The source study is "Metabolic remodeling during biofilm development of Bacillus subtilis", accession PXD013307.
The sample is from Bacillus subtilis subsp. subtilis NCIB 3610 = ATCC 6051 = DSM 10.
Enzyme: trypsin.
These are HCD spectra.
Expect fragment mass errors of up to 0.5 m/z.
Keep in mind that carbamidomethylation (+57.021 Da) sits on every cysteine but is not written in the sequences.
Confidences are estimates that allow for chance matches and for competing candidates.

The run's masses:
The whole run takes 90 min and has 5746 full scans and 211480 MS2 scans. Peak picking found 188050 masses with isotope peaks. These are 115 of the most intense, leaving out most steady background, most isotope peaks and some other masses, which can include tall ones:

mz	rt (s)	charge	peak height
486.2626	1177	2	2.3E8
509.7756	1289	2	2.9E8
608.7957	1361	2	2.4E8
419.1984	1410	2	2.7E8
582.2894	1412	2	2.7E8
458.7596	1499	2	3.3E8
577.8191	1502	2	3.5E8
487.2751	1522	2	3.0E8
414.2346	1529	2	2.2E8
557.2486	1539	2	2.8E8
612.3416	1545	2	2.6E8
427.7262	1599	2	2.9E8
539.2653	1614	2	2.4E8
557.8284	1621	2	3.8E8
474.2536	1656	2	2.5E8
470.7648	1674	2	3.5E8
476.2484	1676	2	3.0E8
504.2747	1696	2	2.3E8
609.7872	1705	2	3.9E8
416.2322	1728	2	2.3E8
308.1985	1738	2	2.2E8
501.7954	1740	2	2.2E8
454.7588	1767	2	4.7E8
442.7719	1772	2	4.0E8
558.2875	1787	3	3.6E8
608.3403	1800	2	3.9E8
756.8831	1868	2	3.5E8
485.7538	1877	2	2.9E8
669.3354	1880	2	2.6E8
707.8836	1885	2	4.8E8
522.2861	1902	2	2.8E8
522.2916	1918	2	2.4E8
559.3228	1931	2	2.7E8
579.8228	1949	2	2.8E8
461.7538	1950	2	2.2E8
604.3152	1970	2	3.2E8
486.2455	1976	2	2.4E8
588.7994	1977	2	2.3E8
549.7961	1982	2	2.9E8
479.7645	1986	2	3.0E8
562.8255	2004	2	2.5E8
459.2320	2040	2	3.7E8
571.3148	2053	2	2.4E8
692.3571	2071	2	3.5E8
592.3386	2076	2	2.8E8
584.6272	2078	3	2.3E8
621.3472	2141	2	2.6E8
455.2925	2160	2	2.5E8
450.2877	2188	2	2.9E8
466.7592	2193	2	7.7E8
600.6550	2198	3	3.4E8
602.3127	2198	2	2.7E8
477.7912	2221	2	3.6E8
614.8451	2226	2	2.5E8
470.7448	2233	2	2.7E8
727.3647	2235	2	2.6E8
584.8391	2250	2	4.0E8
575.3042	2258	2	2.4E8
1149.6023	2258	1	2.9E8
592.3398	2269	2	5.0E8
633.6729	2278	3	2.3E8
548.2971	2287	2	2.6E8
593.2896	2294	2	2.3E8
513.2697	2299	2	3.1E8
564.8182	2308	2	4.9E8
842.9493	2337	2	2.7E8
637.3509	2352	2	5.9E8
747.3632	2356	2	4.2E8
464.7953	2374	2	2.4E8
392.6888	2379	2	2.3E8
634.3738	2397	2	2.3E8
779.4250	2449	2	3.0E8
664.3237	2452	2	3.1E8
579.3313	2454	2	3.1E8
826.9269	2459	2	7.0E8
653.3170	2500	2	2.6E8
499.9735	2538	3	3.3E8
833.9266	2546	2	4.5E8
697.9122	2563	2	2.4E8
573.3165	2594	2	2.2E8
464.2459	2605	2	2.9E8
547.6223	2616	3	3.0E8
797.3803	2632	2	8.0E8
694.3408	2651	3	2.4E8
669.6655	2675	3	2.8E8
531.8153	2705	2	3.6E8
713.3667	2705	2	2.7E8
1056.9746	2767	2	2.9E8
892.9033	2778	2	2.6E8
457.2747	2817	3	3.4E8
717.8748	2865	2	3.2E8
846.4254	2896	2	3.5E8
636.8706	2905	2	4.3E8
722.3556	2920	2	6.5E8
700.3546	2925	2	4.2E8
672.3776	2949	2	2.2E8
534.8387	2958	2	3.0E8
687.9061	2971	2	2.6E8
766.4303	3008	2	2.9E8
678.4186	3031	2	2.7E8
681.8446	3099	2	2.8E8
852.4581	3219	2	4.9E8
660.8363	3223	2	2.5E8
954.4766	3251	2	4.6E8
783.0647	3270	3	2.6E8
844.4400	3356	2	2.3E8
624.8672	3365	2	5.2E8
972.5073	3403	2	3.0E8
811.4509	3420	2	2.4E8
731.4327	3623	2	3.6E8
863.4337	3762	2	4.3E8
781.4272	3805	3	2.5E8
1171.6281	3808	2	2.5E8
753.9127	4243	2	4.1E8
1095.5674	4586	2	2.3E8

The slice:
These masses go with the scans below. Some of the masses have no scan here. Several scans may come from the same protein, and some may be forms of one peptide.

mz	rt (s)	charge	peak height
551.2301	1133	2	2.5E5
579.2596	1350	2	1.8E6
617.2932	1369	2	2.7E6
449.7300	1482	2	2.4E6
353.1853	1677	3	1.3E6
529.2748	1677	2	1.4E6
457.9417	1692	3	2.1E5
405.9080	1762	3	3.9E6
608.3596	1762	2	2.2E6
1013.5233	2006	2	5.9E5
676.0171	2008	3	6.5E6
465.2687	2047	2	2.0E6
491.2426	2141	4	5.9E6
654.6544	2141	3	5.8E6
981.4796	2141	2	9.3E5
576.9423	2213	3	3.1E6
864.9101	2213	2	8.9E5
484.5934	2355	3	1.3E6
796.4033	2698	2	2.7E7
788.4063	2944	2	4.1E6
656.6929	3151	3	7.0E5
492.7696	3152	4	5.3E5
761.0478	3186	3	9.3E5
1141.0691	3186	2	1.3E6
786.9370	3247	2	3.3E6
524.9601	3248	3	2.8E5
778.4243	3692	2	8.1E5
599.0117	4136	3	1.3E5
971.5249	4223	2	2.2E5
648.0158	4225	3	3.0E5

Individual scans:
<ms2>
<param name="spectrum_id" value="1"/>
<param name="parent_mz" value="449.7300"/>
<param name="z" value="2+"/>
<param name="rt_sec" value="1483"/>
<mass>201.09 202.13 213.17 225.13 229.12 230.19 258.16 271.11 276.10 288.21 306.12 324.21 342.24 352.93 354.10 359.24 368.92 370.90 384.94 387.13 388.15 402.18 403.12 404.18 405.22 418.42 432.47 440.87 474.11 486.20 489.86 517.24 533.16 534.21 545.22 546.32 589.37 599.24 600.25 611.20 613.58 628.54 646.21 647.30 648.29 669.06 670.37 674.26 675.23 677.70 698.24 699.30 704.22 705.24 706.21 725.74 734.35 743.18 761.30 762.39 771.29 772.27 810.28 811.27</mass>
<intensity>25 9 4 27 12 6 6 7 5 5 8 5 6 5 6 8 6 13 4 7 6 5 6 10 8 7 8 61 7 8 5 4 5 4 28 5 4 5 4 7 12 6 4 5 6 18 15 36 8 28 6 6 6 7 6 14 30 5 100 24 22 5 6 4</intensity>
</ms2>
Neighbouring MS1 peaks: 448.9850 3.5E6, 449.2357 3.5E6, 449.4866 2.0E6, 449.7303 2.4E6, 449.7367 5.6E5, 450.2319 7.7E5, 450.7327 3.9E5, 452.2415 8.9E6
Interpretation: HSEWALR (0.50); else HSEWAIR (0.50)
The sequence fits with Ile and with Leu.
Annotated peaks (first sequence):
- 225.13: b_2+
- 271.11: y_2-NH3+
- 288.21: y_2+
- 354.10: b_3+
- 359.24: y_3+
- 440.87: parent-H2O++
- 545.22: y_4+
- 546.32: y_4+ 13C
- 611.20: b_5+
- 674.26: y_5+
- 675.23: y_5+ 13C
- 761.30: y_6+
- 762.39: y_6+ 13C

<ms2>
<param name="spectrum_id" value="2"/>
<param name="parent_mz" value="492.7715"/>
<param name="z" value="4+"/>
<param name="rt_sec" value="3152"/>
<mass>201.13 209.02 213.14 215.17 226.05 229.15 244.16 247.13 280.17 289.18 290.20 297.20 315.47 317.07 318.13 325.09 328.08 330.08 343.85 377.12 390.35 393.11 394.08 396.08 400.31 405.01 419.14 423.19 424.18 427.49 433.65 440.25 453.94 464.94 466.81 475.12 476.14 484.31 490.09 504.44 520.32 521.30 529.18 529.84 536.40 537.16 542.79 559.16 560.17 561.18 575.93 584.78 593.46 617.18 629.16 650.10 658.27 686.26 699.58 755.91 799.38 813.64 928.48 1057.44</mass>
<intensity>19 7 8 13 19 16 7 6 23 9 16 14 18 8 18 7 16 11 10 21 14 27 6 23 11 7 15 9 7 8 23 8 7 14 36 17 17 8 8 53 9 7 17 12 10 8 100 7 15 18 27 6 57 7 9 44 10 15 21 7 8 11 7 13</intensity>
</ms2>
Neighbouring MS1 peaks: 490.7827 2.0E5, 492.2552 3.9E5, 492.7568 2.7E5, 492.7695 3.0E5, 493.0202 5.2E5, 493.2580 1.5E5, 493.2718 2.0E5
Interpretation: ENVDLVIKEELGHVFAR (0.99)
Annotated peaks:
- 226.05: b_2-H2O+
- 229.15: y_2-NH3+
- 244.16: b_2+
- 325.09: b_3-H2O+
- 343.85: y_6++
- 393.11: y_3+
- 394.08: y_3+ 13C
- 396.08: y_10+++
- 400.31: y_7++
- 440.25: b_4-H2O+
- 464.94: y_8++
- 466.81: y_12+++
- 504.44: y_13+++
- 529.18: y_9++
- 542.79: y_14+++
- 575.93: y_15+++
- 593.46: y_10++
- 629.16: y_5+
- 650.10: y_11++
- 686.26: y_6+
- 699.58: y_12++
- 755.91: y_13++
- 799.38: y_7+
- 813.64: y_14++
- 928.48: y_8+
- 1057.44: y_9+

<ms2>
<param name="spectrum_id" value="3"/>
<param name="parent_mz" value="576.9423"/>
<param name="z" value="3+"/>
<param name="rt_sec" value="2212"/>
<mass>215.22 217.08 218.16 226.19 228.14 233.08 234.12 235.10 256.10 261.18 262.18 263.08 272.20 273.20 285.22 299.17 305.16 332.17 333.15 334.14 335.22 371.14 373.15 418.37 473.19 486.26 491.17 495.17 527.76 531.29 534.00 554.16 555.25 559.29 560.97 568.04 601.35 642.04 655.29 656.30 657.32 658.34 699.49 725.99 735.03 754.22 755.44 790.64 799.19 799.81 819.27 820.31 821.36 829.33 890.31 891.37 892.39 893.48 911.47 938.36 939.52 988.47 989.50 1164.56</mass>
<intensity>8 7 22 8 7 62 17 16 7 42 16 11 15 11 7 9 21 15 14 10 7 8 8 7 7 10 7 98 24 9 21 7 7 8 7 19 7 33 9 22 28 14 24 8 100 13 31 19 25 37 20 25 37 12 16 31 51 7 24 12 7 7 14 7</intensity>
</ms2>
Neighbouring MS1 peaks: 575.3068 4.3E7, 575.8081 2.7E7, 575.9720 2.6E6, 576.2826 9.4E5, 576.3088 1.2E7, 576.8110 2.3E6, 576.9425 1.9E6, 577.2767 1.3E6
Interpretation: MEADTDTYRDLLSAK (0.99)
Annotated peaks:
- 218.16: y_2+
- 233.08: a_2+
- 261.18: b_2+
- 305.16: y_3+
- 332.17: b_3+
- 418.37: y_4+
- 531.29: y_5+
- 534.00: y_9++
- 642.04: y_11++
- 656.30: b_11++
- 699.49: y_12++
- 725.99: y_13-H2O++
- 735.03: y_13++
- 790.64: y_14-H2O++
- 799.81: y_14++
- 1164.56: y_10-NH3+

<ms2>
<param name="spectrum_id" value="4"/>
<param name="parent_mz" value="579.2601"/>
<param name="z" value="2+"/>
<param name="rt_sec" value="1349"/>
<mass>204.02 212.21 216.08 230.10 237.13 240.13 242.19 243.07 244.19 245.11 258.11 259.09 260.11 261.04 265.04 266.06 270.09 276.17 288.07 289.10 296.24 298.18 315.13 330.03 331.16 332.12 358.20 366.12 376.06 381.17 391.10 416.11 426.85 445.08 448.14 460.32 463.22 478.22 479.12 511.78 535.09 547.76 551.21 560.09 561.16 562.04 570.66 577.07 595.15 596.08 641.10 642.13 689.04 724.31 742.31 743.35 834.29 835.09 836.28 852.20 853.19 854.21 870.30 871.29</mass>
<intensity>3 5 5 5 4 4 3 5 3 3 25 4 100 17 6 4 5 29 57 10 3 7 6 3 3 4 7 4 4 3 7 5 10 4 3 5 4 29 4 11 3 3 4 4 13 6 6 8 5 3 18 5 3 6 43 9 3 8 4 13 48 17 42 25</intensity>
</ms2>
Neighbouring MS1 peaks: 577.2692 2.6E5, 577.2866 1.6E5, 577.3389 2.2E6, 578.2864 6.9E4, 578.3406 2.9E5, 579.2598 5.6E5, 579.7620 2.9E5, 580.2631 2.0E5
Interpretation: TWQTYSDEK (0.99)
Annotated peaks:
- 258.11: y_2-H2O+
- 260.11: a_2+
- 270.09: b_2-H2O+
- 276.17: y_2+
- 288.07: b_2+
- 391.10: y_3+
- 416.11: b_3+
- 426.85: y_7-H2O++
- 478.22: y_4+
- 479.12: y_4+ 13C
- 641.10: y_5+
- 642.13: y_5+ 13C
- 724.31: y_6-H2O+
- 742.31: y_6+
- 743.35: y_6+ 13C
- 870.30: y_7+
- 871.29: y_7+ 13C

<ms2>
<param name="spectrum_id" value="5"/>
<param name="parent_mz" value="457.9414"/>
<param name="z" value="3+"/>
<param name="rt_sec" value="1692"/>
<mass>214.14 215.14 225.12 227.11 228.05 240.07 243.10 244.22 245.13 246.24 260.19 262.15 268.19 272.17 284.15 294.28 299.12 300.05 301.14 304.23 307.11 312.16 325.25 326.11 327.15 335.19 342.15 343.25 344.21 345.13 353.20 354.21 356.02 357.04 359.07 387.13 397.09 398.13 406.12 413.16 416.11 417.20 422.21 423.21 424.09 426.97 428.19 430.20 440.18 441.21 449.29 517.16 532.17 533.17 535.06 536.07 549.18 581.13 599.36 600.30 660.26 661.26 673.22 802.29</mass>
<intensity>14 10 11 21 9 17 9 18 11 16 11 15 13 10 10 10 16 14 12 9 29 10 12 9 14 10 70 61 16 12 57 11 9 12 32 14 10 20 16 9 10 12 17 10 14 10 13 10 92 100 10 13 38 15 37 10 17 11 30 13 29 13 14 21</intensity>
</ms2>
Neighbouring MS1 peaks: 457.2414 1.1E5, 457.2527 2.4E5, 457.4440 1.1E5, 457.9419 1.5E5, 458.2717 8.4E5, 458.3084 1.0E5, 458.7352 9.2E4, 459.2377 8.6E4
Interpretation: RFIDQLGAKPVK (0.75); else none of these (0.25)
Annotated peaks:
- 246.24: y_2+
- 304.23: b_2+
- 357.04: y_7++ or y_10+++
- 387.13: b_6++
- 417.20: b_3+
- 532.17: b_4+
- 533.17: b_4+ 13C
- 535.06: y_10++
- 599.36: y_6+
- 600.30: y_6+ 13C
- 660.26: b_5+
- 661.26: b_5+ 13C

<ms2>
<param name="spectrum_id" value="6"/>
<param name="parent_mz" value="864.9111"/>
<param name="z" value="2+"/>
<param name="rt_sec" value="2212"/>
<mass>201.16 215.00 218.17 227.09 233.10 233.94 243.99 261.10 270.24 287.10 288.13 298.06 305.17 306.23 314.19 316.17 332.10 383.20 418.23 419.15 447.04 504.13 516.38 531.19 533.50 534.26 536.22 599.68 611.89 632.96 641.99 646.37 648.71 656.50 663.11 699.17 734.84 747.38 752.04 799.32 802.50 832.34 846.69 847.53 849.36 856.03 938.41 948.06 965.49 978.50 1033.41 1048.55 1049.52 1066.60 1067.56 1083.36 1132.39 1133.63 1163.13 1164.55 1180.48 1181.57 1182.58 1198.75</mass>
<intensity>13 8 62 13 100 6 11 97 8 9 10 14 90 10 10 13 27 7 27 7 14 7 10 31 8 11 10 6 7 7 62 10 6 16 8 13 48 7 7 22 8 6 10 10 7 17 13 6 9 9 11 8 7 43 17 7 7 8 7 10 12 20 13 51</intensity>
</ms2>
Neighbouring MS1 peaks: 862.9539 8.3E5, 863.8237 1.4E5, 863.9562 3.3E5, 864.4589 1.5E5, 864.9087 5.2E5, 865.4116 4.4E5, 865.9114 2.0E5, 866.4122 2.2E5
The same neutral mass as scan 3, at another charge and at about the same time. Recurring here: that scan's b_11++, y_2+, y_3+, y_4+, y_5+, y_11++, y_13++ and y_14++.
Interpretation: MEADTDTYRDLLSAK (0.99)
Annotated peaks:
- 218.17: y_2+
- 233.10: a_2+
- 261.10: b_2+
- 287.10: y_3-H2O+
- 288.13: y_3-NH3+
- 305.17: y_3+
- 314.19: b_3-H2O+
- 332.10: b_3+
- 418.23: y_4+
- 447.04: b_4+
- 531.19: y_5+
- 599.68: b_10++
- 632.96: y_11-H2O++
- 641.99: y_11++
- 646.37: y_6+
- 656.50: b_11++
- 663.11: b_6+
- 734.84: y_13++
- 799.32: y_14++
- 802.50: y_7+
- 856.03: parent-H2O++
- 965.49: y_8+
- 1048.55: y_9-H2O+
- 1066.60: y_9+
- 1067.56: y_9+ 13C
- 1083.36: b_9+
- 1164.55: y_10-NH3+
- 1180.48: b_10-H2O+
- 1181.57: y_10+
- 1182.58: y_10+ 13C

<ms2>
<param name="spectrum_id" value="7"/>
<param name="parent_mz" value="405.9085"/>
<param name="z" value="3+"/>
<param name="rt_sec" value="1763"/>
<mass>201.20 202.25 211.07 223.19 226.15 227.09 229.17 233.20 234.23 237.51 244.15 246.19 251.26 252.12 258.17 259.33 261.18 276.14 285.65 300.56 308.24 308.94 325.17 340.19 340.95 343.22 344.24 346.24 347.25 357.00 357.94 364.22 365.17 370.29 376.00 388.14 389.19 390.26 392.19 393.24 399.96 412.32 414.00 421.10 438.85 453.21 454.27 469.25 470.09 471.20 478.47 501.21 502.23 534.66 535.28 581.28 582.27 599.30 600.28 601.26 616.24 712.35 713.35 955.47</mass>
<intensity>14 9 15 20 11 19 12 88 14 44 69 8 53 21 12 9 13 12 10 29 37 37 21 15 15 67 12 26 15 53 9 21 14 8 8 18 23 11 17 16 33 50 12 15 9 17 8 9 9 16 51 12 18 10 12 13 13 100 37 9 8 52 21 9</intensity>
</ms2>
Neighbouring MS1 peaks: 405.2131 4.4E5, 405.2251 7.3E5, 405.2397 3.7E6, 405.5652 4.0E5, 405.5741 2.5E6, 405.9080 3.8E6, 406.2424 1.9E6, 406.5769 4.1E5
Interpretation: FIDQLGAKPVK (0.99)
Annotated peaks:
- 233.20: a_2+
- 246.19: y_2+
- 261.18: b_2+
- 308.94: b_5++
- 325.17: y_3-H2O+
- 343.22: y_3+
- 357.00: y_7++ or y_10+++
- 376.00: b_3+
- 399.96: parent-H2O+++
- 421.10: y_8++
- 453.21: y_4-H2O+
- 471.20: y_4+
- 478.47: y_9++
- 534.66: y_10++
- 599.30: y_6+
- 600.28: y_6+ 13C
- 712.35: y_7+
- 713.35: y_7+ 13C
- 955.47: y_9+

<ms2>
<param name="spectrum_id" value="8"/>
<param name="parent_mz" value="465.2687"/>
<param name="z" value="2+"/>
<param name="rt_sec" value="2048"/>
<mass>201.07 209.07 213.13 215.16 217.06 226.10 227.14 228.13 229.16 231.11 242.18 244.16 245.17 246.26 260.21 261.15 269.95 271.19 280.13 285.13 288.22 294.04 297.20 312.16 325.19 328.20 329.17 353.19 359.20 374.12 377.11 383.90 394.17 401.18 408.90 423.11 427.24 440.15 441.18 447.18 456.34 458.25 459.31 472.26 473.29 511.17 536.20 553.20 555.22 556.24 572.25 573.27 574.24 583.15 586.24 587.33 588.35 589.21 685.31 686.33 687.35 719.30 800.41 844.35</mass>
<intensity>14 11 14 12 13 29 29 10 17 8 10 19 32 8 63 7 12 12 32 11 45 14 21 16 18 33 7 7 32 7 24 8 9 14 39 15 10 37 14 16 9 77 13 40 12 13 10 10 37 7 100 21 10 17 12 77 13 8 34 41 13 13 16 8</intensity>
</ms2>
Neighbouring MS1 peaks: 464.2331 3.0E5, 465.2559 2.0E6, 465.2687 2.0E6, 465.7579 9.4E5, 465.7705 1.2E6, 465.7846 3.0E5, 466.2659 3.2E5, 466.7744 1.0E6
Interpretation: ENVDLVIK (0.99)
Annotated peaks:
- 226.10: b_2-H2O+
- 227.14: b_2-NH3+
- 242.18: y_2-H2O+
- 244.16: b_2+
- 260.21: y_2+
- 325.19: b_3-H2O+
- 359.20: y_3+
- 440.15: b_4-H2O+
- 441.18: b_4-H2O+ 13C
- 456.34: parent-H2O++
- 458.25: b_4+
- 459.31: b_4+ 13C
- 472.26: y_4+
- 473.29: y_4+ 13C
- 553.20: b_5-H2O+
- 587.33: y_5+
- 588.35: y_5+ 13C
- 686.33: y_6+
- 687.35: y_6+ 13C
- 800.41: y_7+

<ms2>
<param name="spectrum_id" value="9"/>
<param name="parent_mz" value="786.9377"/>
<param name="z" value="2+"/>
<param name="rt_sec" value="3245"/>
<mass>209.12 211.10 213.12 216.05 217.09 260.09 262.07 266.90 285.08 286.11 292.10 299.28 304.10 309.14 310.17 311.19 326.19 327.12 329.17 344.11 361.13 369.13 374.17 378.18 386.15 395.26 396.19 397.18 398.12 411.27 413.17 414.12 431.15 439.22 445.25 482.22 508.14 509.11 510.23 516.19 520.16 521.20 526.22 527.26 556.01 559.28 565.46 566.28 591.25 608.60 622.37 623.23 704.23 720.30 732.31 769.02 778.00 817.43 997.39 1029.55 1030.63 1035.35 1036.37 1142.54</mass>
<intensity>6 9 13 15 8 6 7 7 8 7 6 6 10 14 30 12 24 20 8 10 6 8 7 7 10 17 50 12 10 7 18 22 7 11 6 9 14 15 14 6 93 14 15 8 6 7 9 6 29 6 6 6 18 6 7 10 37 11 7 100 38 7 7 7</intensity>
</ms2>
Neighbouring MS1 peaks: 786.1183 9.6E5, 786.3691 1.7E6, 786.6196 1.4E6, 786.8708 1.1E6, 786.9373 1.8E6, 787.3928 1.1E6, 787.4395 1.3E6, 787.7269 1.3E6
Interpretation: QSQSLPDLLAPIYK (0.99)
Annotated peaks:
- 216.05: b_2+
- 292.10: y_2-H2O+
- 310.17: y_2+
- 326.19: b_3-H2O+
- 344.11: b_3+
- 413.17: b_4-H2O+
- 414.12: b_4-NH3+
- 431.15: b_4+
- 516.19: a_5+
- 520.16: y_4+
- 521.20: y_4+ 13C
- 526.22: b_5-H2O+
- 591.25: y_5+
- 623.23: b_6-H2O+
- 704.23: y_6+
- 778.00: parent-H2O++
- 817.43: y_7+
- 1029.55: y_9+
- 1030.63: y_9+ 13C
- 1142.54: y_10+

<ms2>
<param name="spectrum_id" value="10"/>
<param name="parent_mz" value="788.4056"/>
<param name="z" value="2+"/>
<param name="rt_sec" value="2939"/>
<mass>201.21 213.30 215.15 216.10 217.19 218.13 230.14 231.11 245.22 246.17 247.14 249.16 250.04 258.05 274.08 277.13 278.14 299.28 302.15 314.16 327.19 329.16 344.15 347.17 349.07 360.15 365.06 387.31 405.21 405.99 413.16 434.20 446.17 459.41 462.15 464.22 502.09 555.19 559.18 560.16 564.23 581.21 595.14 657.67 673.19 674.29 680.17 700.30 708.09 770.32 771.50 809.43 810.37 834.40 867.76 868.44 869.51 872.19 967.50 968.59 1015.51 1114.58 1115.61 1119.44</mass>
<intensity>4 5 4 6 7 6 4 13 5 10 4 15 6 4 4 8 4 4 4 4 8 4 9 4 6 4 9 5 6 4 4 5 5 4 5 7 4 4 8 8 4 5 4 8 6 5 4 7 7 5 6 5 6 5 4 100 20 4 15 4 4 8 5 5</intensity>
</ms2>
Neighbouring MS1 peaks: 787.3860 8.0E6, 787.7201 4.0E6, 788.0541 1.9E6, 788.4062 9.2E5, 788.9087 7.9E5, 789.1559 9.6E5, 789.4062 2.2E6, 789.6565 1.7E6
Interpretation: LMGCFVPAPSEVIR (0.99)
Annotated peaks:
- 217.19: a_2+
- 245.22: b_2+
- 274.08: a_3+
- 302.15: b_3+
- 387.31: y_3+
- 434.20: a_4+
- 462.15: b_4+
- 581.21: a_5+
- 700.30: y_6+
- 868.44: y_8+
- 869.51: y_8+ 13C
- 967.50: y_9+
- 968.59: y_9+ 13C
- 1114.58: y_10+
- 1115.61: y_10+ 13C

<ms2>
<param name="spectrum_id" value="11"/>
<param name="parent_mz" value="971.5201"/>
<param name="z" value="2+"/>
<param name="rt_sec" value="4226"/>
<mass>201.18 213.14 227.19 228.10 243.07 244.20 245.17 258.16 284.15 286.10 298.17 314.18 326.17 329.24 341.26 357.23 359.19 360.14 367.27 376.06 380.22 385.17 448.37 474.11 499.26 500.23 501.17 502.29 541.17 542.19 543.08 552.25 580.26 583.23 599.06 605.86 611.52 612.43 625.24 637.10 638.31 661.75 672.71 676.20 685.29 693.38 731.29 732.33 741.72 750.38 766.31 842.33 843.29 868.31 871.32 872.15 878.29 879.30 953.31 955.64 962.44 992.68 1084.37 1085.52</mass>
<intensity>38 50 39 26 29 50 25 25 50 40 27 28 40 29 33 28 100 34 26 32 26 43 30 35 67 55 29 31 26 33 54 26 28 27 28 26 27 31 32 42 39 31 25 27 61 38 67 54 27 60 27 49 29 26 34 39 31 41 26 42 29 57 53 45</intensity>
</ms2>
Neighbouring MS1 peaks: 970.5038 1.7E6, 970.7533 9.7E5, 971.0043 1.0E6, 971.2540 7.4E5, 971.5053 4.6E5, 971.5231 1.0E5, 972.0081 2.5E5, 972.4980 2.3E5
Interpretation: SIIEHLEQLLEYGLER (0.99)
Annotated peaks:
- 201.18: b_2+
- 286.10: a_3+
- 314.18: b_3+
- 474.11: y_4+
- 552.25: a_5+
- 580.26: b_5+
- 625.24: y_10++
- 637.10: y_5+
- 693.38: b_6+
- 750.38: y_12++
- 766.31: y_6+
- 871.32: y_14++
- 879.30: y_7+
- 962.44: parent-H2O++
- 992.68: y_8+

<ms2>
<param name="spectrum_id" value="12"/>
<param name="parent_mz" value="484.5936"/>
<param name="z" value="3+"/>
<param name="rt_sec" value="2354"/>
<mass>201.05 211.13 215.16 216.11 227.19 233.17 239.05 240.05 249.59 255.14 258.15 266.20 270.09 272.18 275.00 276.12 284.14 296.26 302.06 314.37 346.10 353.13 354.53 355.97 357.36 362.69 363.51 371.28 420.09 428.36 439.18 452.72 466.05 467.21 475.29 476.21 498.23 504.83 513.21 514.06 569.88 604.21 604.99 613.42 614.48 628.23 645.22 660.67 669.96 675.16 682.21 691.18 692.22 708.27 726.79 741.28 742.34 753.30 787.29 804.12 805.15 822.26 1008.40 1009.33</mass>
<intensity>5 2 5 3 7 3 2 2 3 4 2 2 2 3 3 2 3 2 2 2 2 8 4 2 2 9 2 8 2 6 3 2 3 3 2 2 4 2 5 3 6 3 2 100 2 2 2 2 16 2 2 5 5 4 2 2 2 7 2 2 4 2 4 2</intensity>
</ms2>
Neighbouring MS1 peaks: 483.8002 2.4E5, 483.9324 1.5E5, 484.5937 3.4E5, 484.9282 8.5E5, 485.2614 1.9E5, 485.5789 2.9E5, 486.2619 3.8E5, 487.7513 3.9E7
Interpretation: LISIWDREYTR (0.99)
Annotated peaks:
- 227.19: b_2+
- 314.37: b_3+
- 362.69: y_5++
- 439.18: y_3+
- 513.21: y_7++
- 569.88: y_8++
- 613.42: b_5+ or y_9++
- 669.96: y_10++

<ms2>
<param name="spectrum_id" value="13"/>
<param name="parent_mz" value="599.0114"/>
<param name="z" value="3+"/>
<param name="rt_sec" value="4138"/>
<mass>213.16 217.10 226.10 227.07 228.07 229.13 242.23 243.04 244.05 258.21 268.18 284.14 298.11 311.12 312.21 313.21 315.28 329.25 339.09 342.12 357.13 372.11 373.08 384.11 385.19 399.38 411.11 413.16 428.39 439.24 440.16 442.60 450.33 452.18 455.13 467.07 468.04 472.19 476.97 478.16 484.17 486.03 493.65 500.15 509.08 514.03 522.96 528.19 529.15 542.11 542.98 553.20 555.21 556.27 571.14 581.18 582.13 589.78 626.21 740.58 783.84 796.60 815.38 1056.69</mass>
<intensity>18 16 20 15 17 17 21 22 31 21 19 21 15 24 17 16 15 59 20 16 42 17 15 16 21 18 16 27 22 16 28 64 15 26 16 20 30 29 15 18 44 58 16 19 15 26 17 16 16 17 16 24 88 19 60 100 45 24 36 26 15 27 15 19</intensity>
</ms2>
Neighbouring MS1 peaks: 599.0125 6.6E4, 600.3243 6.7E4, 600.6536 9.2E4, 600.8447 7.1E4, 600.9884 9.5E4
Interpretation: ENIGLIEVMGLAILPGR (0.99)
Annotated peaks:
- 226.10: b_2-H2O+
- 244.05: b_2+
- 311.12: y_3-H2O+
- 329.25: y_3+
- 339.09: b_3-H2O+
- 357.13: b_3+
- 500.15: b_9++
- 514.03: y_10++
- 555.21: y_5+
- 556.27: y_5+ 13C
- 626.21: y_6+
- 796.60: y_8+
- 1056.69: b_10+

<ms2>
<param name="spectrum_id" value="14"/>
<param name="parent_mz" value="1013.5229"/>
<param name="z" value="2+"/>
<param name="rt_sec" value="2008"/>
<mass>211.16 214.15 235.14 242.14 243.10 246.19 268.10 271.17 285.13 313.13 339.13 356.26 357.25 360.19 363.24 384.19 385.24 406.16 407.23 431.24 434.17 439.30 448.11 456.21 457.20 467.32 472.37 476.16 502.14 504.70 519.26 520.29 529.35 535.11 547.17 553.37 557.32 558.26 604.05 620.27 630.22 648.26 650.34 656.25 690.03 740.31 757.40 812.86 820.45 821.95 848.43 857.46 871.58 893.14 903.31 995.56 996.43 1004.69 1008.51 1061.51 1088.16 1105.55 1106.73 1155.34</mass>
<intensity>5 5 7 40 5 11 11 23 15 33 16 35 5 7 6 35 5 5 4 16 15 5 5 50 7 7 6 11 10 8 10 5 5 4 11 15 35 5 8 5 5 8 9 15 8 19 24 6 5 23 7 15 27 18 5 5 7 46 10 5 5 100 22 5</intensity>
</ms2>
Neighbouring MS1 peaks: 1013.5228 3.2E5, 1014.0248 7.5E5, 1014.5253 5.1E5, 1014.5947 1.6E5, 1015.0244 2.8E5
Interpretation: AGIAAYTGDTPHNTVTPIAR (0.99)
Annotated peaks:
- 214.15: a_3+
- 242.14: b_3+
- 246.19: y_2+
- 285.13: a_4+
- 313.13: b_4+
- 356.26: a_5+
- 384.19: b_5+
- 385.24: b_5+ 13C
- 439.30: y_4-NH3+
- 456.21: y_4+
- 457.20: y_4+ 13C
- 519.26: a_6+
- 529.35: b_6-H2O+
- 547.17: b_6+
- 553.37: y_10++
- 557.32: y_5+
- 558.26: y_5+ 13C
- 620.27: a_7+
- 630.22: b_7-H2O+
- 648.26: b_7+
- 656.25: y_6+
- 690.03: y_13++
- 740.31: y_14++ or y_7-NH3+
- 757.40: y_7+
- 820.45: b_9+
- 821.95: y_15++
- 857.46: y_16++
- 871.58: y_8+
- 893.14: y_17++
- 903.31: b_10-H2O+
- 1004.69: parent-H2O++
- 1008.51: y_9+
- 1105.55: y_10+
- 1106.73: y_10+ 13C
- 1155.34: b_12+

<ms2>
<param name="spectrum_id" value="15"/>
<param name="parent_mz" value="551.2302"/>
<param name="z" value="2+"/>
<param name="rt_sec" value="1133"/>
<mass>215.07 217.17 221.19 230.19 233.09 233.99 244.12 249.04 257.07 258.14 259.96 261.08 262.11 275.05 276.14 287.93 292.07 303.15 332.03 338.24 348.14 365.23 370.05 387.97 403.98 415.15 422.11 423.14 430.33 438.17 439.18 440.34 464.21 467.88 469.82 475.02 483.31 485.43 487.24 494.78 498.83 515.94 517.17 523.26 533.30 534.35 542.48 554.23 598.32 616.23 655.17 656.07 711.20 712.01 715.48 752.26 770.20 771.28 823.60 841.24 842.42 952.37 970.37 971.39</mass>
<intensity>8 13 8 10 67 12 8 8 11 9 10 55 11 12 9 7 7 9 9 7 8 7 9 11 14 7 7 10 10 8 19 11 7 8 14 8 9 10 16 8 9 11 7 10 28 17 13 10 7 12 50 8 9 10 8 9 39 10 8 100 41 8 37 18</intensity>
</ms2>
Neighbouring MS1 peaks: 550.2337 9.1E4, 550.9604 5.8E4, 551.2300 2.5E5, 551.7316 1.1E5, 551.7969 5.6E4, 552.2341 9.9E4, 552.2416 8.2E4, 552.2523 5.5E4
Compared with scan 6, this peptide measures about 627.36 Da lighter. The peaks in common include that scan's b_2+ and b_3+. Shifted by that mass: scan 6's y_8+ to 338.24 (y_2+ here), y_9+ to 439.18 (y_3+ here), y_10+ to 554.23 (y_4+ here).
Interpretation: MEADTDTYR (0.99)
Annotated peaks:
- 233.09: a_2+
- 261.08: b_2+
- 332.03: b_3+
- 338.24: y_2+
- 422.11: y_3-NH3+
- 439.18: y_3+
- 542.48: parent-H2O++
- 554.23: y_4+
- 655.17: y_5+
- 656.07: y_5+ 13C
- 752.26: y_6-H2O+
- 770.20: y_6+
- 771.28: y_6+ 13C
- 841.24: y_7+
- 842.42: y_7+ 13C
- 952.37: y_8-H2O+
- 970.37: y_8+
- 971.39: y_8+ 13C

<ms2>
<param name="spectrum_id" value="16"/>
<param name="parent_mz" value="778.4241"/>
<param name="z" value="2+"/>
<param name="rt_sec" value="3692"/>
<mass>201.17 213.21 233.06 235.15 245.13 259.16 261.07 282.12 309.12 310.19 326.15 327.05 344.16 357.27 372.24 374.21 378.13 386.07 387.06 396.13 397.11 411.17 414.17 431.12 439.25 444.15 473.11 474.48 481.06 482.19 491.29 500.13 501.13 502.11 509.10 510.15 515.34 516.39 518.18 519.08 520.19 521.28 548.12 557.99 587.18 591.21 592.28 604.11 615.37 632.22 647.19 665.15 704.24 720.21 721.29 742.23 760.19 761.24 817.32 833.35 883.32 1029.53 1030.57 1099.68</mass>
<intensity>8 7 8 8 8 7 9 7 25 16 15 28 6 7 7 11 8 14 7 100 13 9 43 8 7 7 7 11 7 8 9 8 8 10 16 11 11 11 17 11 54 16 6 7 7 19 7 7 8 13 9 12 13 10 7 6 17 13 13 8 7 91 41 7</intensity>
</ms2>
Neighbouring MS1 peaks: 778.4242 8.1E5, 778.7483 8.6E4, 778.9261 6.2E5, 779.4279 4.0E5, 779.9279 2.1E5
Against scan 9, the neutral mass is about 17.03 Da lighter. The peaks in common include that scan's y_4+, y_5+, y_6+, y_7+ and y_9+. Shifted by that mass: that scan's b_3+ to 327.05, b_4+ to 414.17.
Interpretation: [Gln->pyro-Glu]-QSQSLPDLLAPIYK (0.99)
Annotated peaks:
- 309.12: b_3-H2O+
- 327.05: b_3+
- 386.07: a_4+
- 396.13: b_4-H2O+
- 414.17: b_4+
- 502.11: y_4-H2O+
- 509.10: b_5-H2O+
- 515.34: y_9++
- 520.19: y_4+
- 521.28: y_4+ 13C
- 591.21: y_5+
- 592.28: y_5+ 13C
- 615.37: y_11++
- 704.24: y_6+
- 817.32: y_7+
- 1029.53: y_9+
- 1030.57: y_9+ 13C

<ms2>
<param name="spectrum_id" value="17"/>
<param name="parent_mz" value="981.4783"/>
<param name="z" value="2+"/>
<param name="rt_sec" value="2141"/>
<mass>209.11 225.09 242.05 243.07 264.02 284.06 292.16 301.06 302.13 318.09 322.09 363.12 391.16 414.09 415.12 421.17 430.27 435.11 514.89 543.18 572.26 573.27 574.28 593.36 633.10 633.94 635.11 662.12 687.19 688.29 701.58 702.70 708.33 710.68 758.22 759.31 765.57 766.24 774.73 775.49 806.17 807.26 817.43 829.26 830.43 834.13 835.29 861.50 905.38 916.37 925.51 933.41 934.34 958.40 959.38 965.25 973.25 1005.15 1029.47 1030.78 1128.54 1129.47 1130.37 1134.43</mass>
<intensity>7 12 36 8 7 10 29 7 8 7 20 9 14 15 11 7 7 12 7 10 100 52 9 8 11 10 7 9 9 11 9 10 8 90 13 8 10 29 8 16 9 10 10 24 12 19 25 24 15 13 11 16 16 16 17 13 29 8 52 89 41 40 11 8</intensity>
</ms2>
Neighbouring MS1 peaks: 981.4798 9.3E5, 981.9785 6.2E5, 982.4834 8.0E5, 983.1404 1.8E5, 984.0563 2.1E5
Interpretation: LQGDEPGHVAEAADHIFR (0.99)
Annotated peaks:
- 225.09: b_2-NH3+
- 242.05: b_2+
- 322.09: y_2+
- 414.09: b_4+
- 435.11: y_3+
- 543.18: b_5+
- 572.26: y_4+
- 687.19: y_5+
- 710.68: y_13++
- 758.22: y_6+
- 759.31: y_6+ 13C
- 774.73: y_14++
- 829.26: y_7+
- 830.43: y_7+ 13C
- 905.38: a_9+
- 916.37: b_9-NH3+
- 933.41: b_9+
- 958.40: y_8+
- 1029.47: y_9+
- 1128.54: y_10+

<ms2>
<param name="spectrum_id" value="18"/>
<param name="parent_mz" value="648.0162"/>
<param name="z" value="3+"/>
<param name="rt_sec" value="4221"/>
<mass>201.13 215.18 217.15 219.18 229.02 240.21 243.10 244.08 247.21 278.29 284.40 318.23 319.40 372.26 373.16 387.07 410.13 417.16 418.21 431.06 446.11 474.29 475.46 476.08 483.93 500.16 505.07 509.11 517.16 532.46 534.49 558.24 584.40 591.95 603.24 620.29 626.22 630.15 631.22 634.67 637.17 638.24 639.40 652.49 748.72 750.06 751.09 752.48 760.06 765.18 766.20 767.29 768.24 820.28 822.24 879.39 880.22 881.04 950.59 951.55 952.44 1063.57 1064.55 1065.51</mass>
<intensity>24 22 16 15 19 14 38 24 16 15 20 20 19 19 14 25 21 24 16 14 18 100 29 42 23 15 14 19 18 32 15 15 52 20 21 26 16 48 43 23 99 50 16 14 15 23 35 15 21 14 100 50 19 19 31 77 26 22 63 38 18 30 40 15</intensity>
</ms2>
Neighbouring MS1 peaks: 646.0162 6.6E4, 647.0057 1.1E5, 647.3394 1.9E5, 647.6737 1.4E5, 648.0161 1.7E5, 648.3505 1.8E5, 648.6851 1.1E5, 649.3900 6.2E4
Same neutral mass as scan 11, at another charge and at about the same time. Shared peaks include that scan's b_2+, y_4+, y_5+, y_6+ and y_7+.
Interpretation: SIIEHLEQLLEYGLER (0.99)
Annotated peaks:
- 201.13: b_2+
- 417.16: y_3+
- 474.29: y_4+
- 475.46: y_4+ 13C
- 476.08: b_8++
- 532.46: b_9++
- 620.29: y_5-NH3+
- 637.17: y_5+
- 638.24: y_5+ 13C
- 766.20: y_6+
- 767.29: y_6+ 13C
- 820.28: b_14++
- 822.24: b_7+
- 879.39: y_7+
- 880.22: y_7+ 13C
- 950.59: b_8+
- 951.55: b_8+ 13C
- 1063.57: b_9+

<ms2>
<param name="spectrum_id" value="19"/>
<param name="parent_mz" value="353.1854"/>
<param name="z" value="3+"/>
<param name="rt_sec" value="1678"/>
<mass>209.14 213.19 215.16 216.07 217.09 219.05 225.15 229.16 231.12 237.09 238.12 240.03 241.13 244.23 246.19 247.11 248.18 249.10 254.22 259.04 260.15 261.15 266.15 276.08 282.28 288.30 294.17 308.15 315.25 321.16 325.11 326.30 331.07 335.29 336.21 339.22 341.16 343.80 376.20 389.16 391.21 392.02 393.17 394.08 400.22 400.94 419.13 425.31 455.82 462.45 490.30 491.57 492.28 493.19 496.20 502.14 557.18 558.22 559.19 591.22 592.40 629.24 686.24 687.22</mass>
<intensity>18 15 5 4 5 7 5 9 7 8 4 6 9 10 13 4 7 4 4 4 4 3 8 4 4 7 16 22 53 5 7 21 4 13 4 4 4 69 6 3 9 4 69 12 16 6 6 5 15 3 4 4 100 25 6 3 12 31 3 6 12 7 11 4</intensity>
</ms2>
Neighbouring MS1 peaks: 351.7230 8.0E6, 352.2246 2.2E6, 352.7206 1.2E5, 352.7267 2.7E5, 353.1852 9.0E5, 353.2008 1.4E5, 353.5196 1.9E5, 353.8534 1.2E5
Compared with scan 2, this peptide measures about 910.52 Da lighter. Shared peaks include that scan's y_3+, y_5+, y_6+, y_6++ and y_7++.
Interpretation: EELGHVFAR (0.99)
Annotated peaks:
- 229.16: y_2-NH3+
- 231.12: a_2+
- 241.13: b_2-H2O+
- 246.19: y_2+
- 259.04: b_2+
- 315.25: y_5++
- 343.80: y_6++
- 393.17: y_3+
- 394.08: y_3+ 13C
- 400.22: y_7++
- 492.28: y_4+
- 493.19: y_4+ 13C
- 629.24: y_5+
- 686.24: y_6+
- 687.22: y_6+ 13C

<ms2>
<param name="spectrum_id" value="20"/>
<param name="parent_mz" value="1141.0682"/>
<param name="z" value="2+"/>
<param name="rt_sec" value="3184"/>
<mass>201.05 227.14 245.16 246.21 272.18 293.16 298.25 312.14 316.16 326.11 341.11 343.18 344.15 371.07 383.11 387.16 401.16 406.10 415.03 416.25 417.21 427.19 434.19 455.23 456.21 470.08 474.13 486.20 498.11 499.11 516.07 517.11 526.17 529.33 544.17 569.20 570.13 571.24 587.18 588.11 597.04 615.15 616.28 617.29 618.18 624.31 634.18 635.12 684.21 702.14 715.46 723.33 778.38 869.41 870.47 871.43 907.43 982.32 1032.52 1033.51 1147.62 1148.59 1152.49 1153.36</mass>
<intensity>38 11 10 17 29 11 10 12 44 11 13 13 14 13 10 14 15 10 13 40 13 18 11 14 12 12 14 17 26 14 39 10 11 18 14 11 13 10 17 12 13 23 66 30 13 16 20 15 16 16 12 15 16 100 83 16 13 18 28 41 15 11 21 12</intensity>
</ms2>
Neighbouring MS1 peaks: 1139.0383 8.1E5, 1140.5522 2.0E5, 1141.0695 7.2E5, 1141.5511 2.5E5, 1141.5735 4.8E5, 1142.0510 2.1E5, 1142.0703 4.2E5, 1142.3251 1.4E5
Interpretation: AEAEDVYELNDYPGVSLGLVK (0.99)
Annotated peaks:
- 201.05: b_2+
- 246.21: y_2+
- 272.18: b_3+
- 383.11: b_4-H2O+
- 401.16: b_4+
- 416.25: y_4+
- 417.21: y_4+ 13C
- 498.11: b_5-H2O+
- 516.07: b_5+
- 517.11: b_5+ 13C
- 529.33: y_5+
- 587.18: a_6+
- 615.15: b_6+
- 616.28: y_6+
- 617.29: y_6+ 13C
- 715.46: y_7+
- 778.38: b_7+
- 869.41: y_9+
- 907.43: b_8+
- 1032.52: y_10+
- 1147.62: y_11+
- 1148.59: y_11+ 13C

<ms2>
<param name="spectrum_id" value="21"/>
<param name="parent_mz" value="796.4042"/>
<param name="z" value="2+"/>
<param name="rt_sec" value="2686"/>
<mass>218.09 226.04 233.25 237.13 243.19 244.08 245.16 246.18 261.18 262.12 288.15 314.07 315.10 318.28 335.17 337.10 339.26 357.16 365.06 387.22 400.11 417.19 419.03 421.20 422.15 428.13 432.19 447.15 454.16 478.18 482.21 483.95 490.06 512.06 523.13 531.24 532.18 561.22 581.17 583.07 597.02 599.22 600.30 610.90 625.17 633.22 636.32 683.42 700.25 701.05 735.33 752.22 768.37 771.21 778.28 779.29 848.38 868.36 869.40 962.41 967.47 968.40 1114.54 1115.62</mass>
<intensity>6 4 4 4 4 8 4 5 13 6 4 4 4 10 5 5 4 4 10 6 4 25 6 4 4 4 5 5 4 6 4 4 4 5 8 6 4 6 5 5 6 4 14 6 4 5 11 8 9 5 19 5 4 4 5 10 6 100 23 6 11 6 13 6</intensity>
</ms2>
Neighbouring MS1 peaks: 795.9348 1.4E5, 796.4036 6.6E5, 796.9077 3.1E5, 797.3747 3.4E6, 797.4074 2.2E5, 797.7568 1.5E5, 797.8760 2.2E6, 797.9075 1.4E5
Compared with scan 10, the neutral mass is about 16.00 Da heavier. Shared peaks include that scan's y_3+, y_6+, y_8+, y_9+ and y_10+. Shifted by that mass: that scan's b_2+ to 261.18, b_3+ to 318.28, b_4+ to 478.18.
Interpretation: LM[Oxidation]GCFVPAPSEVIR (0.99)
Annotated peaks:
- 261.18: b_2+
- 288.15: y_2+
- 318.28: b_3+
- 387.22: y_3+
- 478.18: b_4+
- 625.17: b_5+
- 683.42: y_6-NH3+
- 700.25: y_6+
- 701.05: y_6+ 13C
- 868.36: y_8+
- 869.40: y_8+ 13C
- 967.47: y_9+
- 968.40: y_9+ 13C
- 1114.54: y_10+
- 1115.62: y_10+ 13C

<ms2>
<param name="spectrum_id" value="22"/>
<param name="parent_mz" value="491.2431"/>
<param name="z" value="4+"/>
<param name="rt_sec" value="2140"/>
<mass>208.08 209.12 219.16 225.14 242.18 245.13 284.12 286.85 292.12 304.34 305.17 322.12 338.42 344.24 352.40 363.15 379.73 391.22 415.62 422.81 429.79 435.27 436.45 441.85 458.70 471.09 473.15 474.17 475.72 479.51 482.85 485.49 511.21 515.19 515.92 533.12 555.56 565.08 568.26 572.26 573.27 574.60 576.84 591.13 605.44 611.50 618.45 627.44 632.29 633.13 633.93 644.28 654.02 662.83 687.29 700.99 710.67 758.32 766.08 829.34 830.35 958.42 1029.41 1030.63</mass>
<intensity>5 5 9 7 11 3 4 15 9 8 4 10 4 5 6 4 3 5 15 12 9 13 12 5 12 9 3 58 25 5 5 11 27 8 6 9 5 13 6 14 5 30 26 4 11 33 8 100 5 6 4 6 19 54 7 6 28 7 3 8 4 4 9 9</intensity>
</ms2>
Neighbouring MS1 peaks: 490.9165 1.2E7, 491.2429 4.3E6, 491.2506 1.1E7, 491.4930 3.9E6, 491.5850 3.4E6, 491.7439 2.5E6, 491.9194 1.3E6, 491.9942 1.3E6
The same neutral mass as scan 17, at another charge and at about the same time. Recurring here: scan 17's y_3+, y_4+, y_5+, y_6+, y_7+, y_8+, y_9+ and y_13++.
Interpretation: LQGDEPGHVAEAADHIFR (0.99)
Annotated peaks:
- 225.14: b_2-NH3+
- 242.18: b_2+
- 286.85: y_4++
- 322.12: y_2+
- 379.73: y_6++
- 422.81: y_11+++
- 435.27: y_3+
- 474.17: y_13+++
- 565.08: y_10++
- 572.26: y_4+
- 573.27: y_4+ 13C
- 574.60: y_16+++
- 687.29: y_5+
- 710.67: y_13++
- 758.32: y_6+
- 829.34: y_7+
- 830.35: y_7+ 13C
- 958.42: y_8+
- 1029.41: y_9+

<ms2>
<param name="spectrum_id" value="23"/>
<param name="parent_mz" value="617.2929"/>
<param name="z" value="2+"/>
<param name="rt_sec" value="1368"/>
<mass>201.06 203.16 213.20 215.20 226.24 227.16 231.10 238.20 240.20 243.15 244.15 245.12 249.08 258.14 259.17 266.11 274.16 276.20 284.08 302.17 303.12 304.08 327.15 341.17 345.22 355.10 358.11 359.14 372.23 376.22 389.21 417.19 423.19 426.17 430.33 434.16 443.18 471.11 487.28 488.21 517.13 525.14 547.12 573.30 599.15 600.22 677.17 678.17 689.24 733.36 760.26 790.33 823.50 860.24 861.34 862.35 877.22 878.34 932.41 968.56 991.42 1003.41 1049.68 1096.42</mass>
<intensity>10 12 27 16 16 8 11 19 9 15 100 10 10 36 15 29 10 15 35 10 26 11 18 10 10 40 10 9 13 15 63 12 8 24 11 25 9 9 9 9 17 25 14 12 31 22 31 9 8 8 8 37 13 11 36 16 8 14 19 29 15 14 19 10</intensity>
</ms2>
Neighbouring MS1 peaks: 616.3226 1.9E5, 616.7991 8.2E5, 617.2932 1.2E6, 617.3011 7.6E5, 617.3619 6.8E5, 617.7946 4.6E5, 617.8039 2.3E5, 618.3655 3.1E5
Interpretation: ETAAALCSADPK (0.99)
Annotated peaks:
- 231.10: b_2+
- 244.15: y_2+
- 274.16: a_3+
- 284.08: b_3-H2O+
- 302.17: b_3+
- 341.17: y_3-H2O+
- 345.22: a_4+
- 355.10: b_4-H2O+
- 359.14: y_3+
- 423.19: y_8-NH3++
- 426.17: b_5-H2O+
- 517.13: y_5+
- 677.17: y_6+
- 678.17: y_6+ 13C
- 689.24: a_7+
- 790.33: y_7+
- 861.34: y_8+
- 862.35: y_8+ 13C
- 932.41: y_9+
- 1003.41: y_10+

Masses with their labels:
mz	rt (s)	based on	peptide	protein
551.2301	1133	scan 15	MEADTDTYR	galT
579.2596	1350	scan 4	TWQTYSDEK	galT
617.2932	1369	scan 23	ETAAALCSADPK	galT
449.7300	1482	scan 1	HSEWALR (I or L uncertain)	galT
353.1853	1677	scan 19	EELGHVFAR	galT
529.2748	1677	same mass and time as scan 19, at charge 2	EELGHVFAR	galT
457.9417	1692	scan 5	RFIDQLGAKPVK (uncertain)	galT, if the peptide is right
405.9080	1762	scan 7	FIDQLGAKPVK	galT
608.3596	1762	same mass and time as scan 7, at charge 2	FIDQLGAKPVK	galT
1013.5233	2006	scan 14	AGIAAYTGDTPHNTVTPIAR	galT
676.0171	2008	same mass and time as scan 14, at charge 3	AGIAAYTGDTPHNTVTPIAR	galT
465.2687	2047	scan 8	ENVDLVIK	galT
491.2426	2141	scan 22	LQGDEPGHVAEAADHIFR	galT
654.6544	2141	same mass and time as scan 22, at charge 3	LQGDEPGHVAEAADHIFR	galT
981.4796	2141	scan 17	LQGDEPGHVAEAADHIFR	galT
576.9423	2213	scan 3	MEADTDTYRDLLSAK	galT
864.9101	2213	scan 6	MEADTDTYRDLLSAK	galT
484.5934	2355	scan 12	LISIWDREYTR	galT
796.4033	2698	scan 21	LM[Oxidation]GCFVPAPSEVIR	galT
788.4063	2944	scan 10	LMGCFVPAPSEVIR	galT
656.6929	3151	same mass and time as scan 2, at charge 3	ENVDLVIKEELGHVFAR	galT
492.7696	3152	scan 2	ENVDLVIKEELGHVFAR	galT
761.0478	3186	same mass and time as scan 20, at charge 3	AEAEDVYELNDYPGVSLGLVK	galT
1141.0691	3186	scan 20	AEAEDVYELNDYPGVSLGLVK	galT
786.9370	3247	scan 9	QSQSLPDLLAPIYK	galT
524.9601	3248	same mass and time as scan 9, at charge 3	QSQSLPDLLAPIYK	galT
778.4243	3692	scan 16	[Gln->pyro-Glu]-QSQSLPDLLAPIYK	galT
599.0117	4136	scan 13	ENIGLIEVMGLAILPGR	galT
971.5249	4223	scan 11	SIIEHLEQLLEYGLER	galT
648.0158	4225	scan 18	SIIEHLEQLLEYGLER	galT

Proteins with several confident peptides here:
- Scans 1, 2, 3, 4, 6, 7, 8, 9, 10, 11, 12, 13, 14, 15, 16, 17, 18, 19, 20, 21, 22 and 23: 17 peptides of Galactose-1-phosphate uridylyltransferase (galT, P39575). These scans cover residues 2-17, 19-29, 51-64, 72-100, 288-308, 316-362, 400-416, 423-434, 446-452, 462-478 and 499-509 of its 513 residues. Scan 5 may belong here too.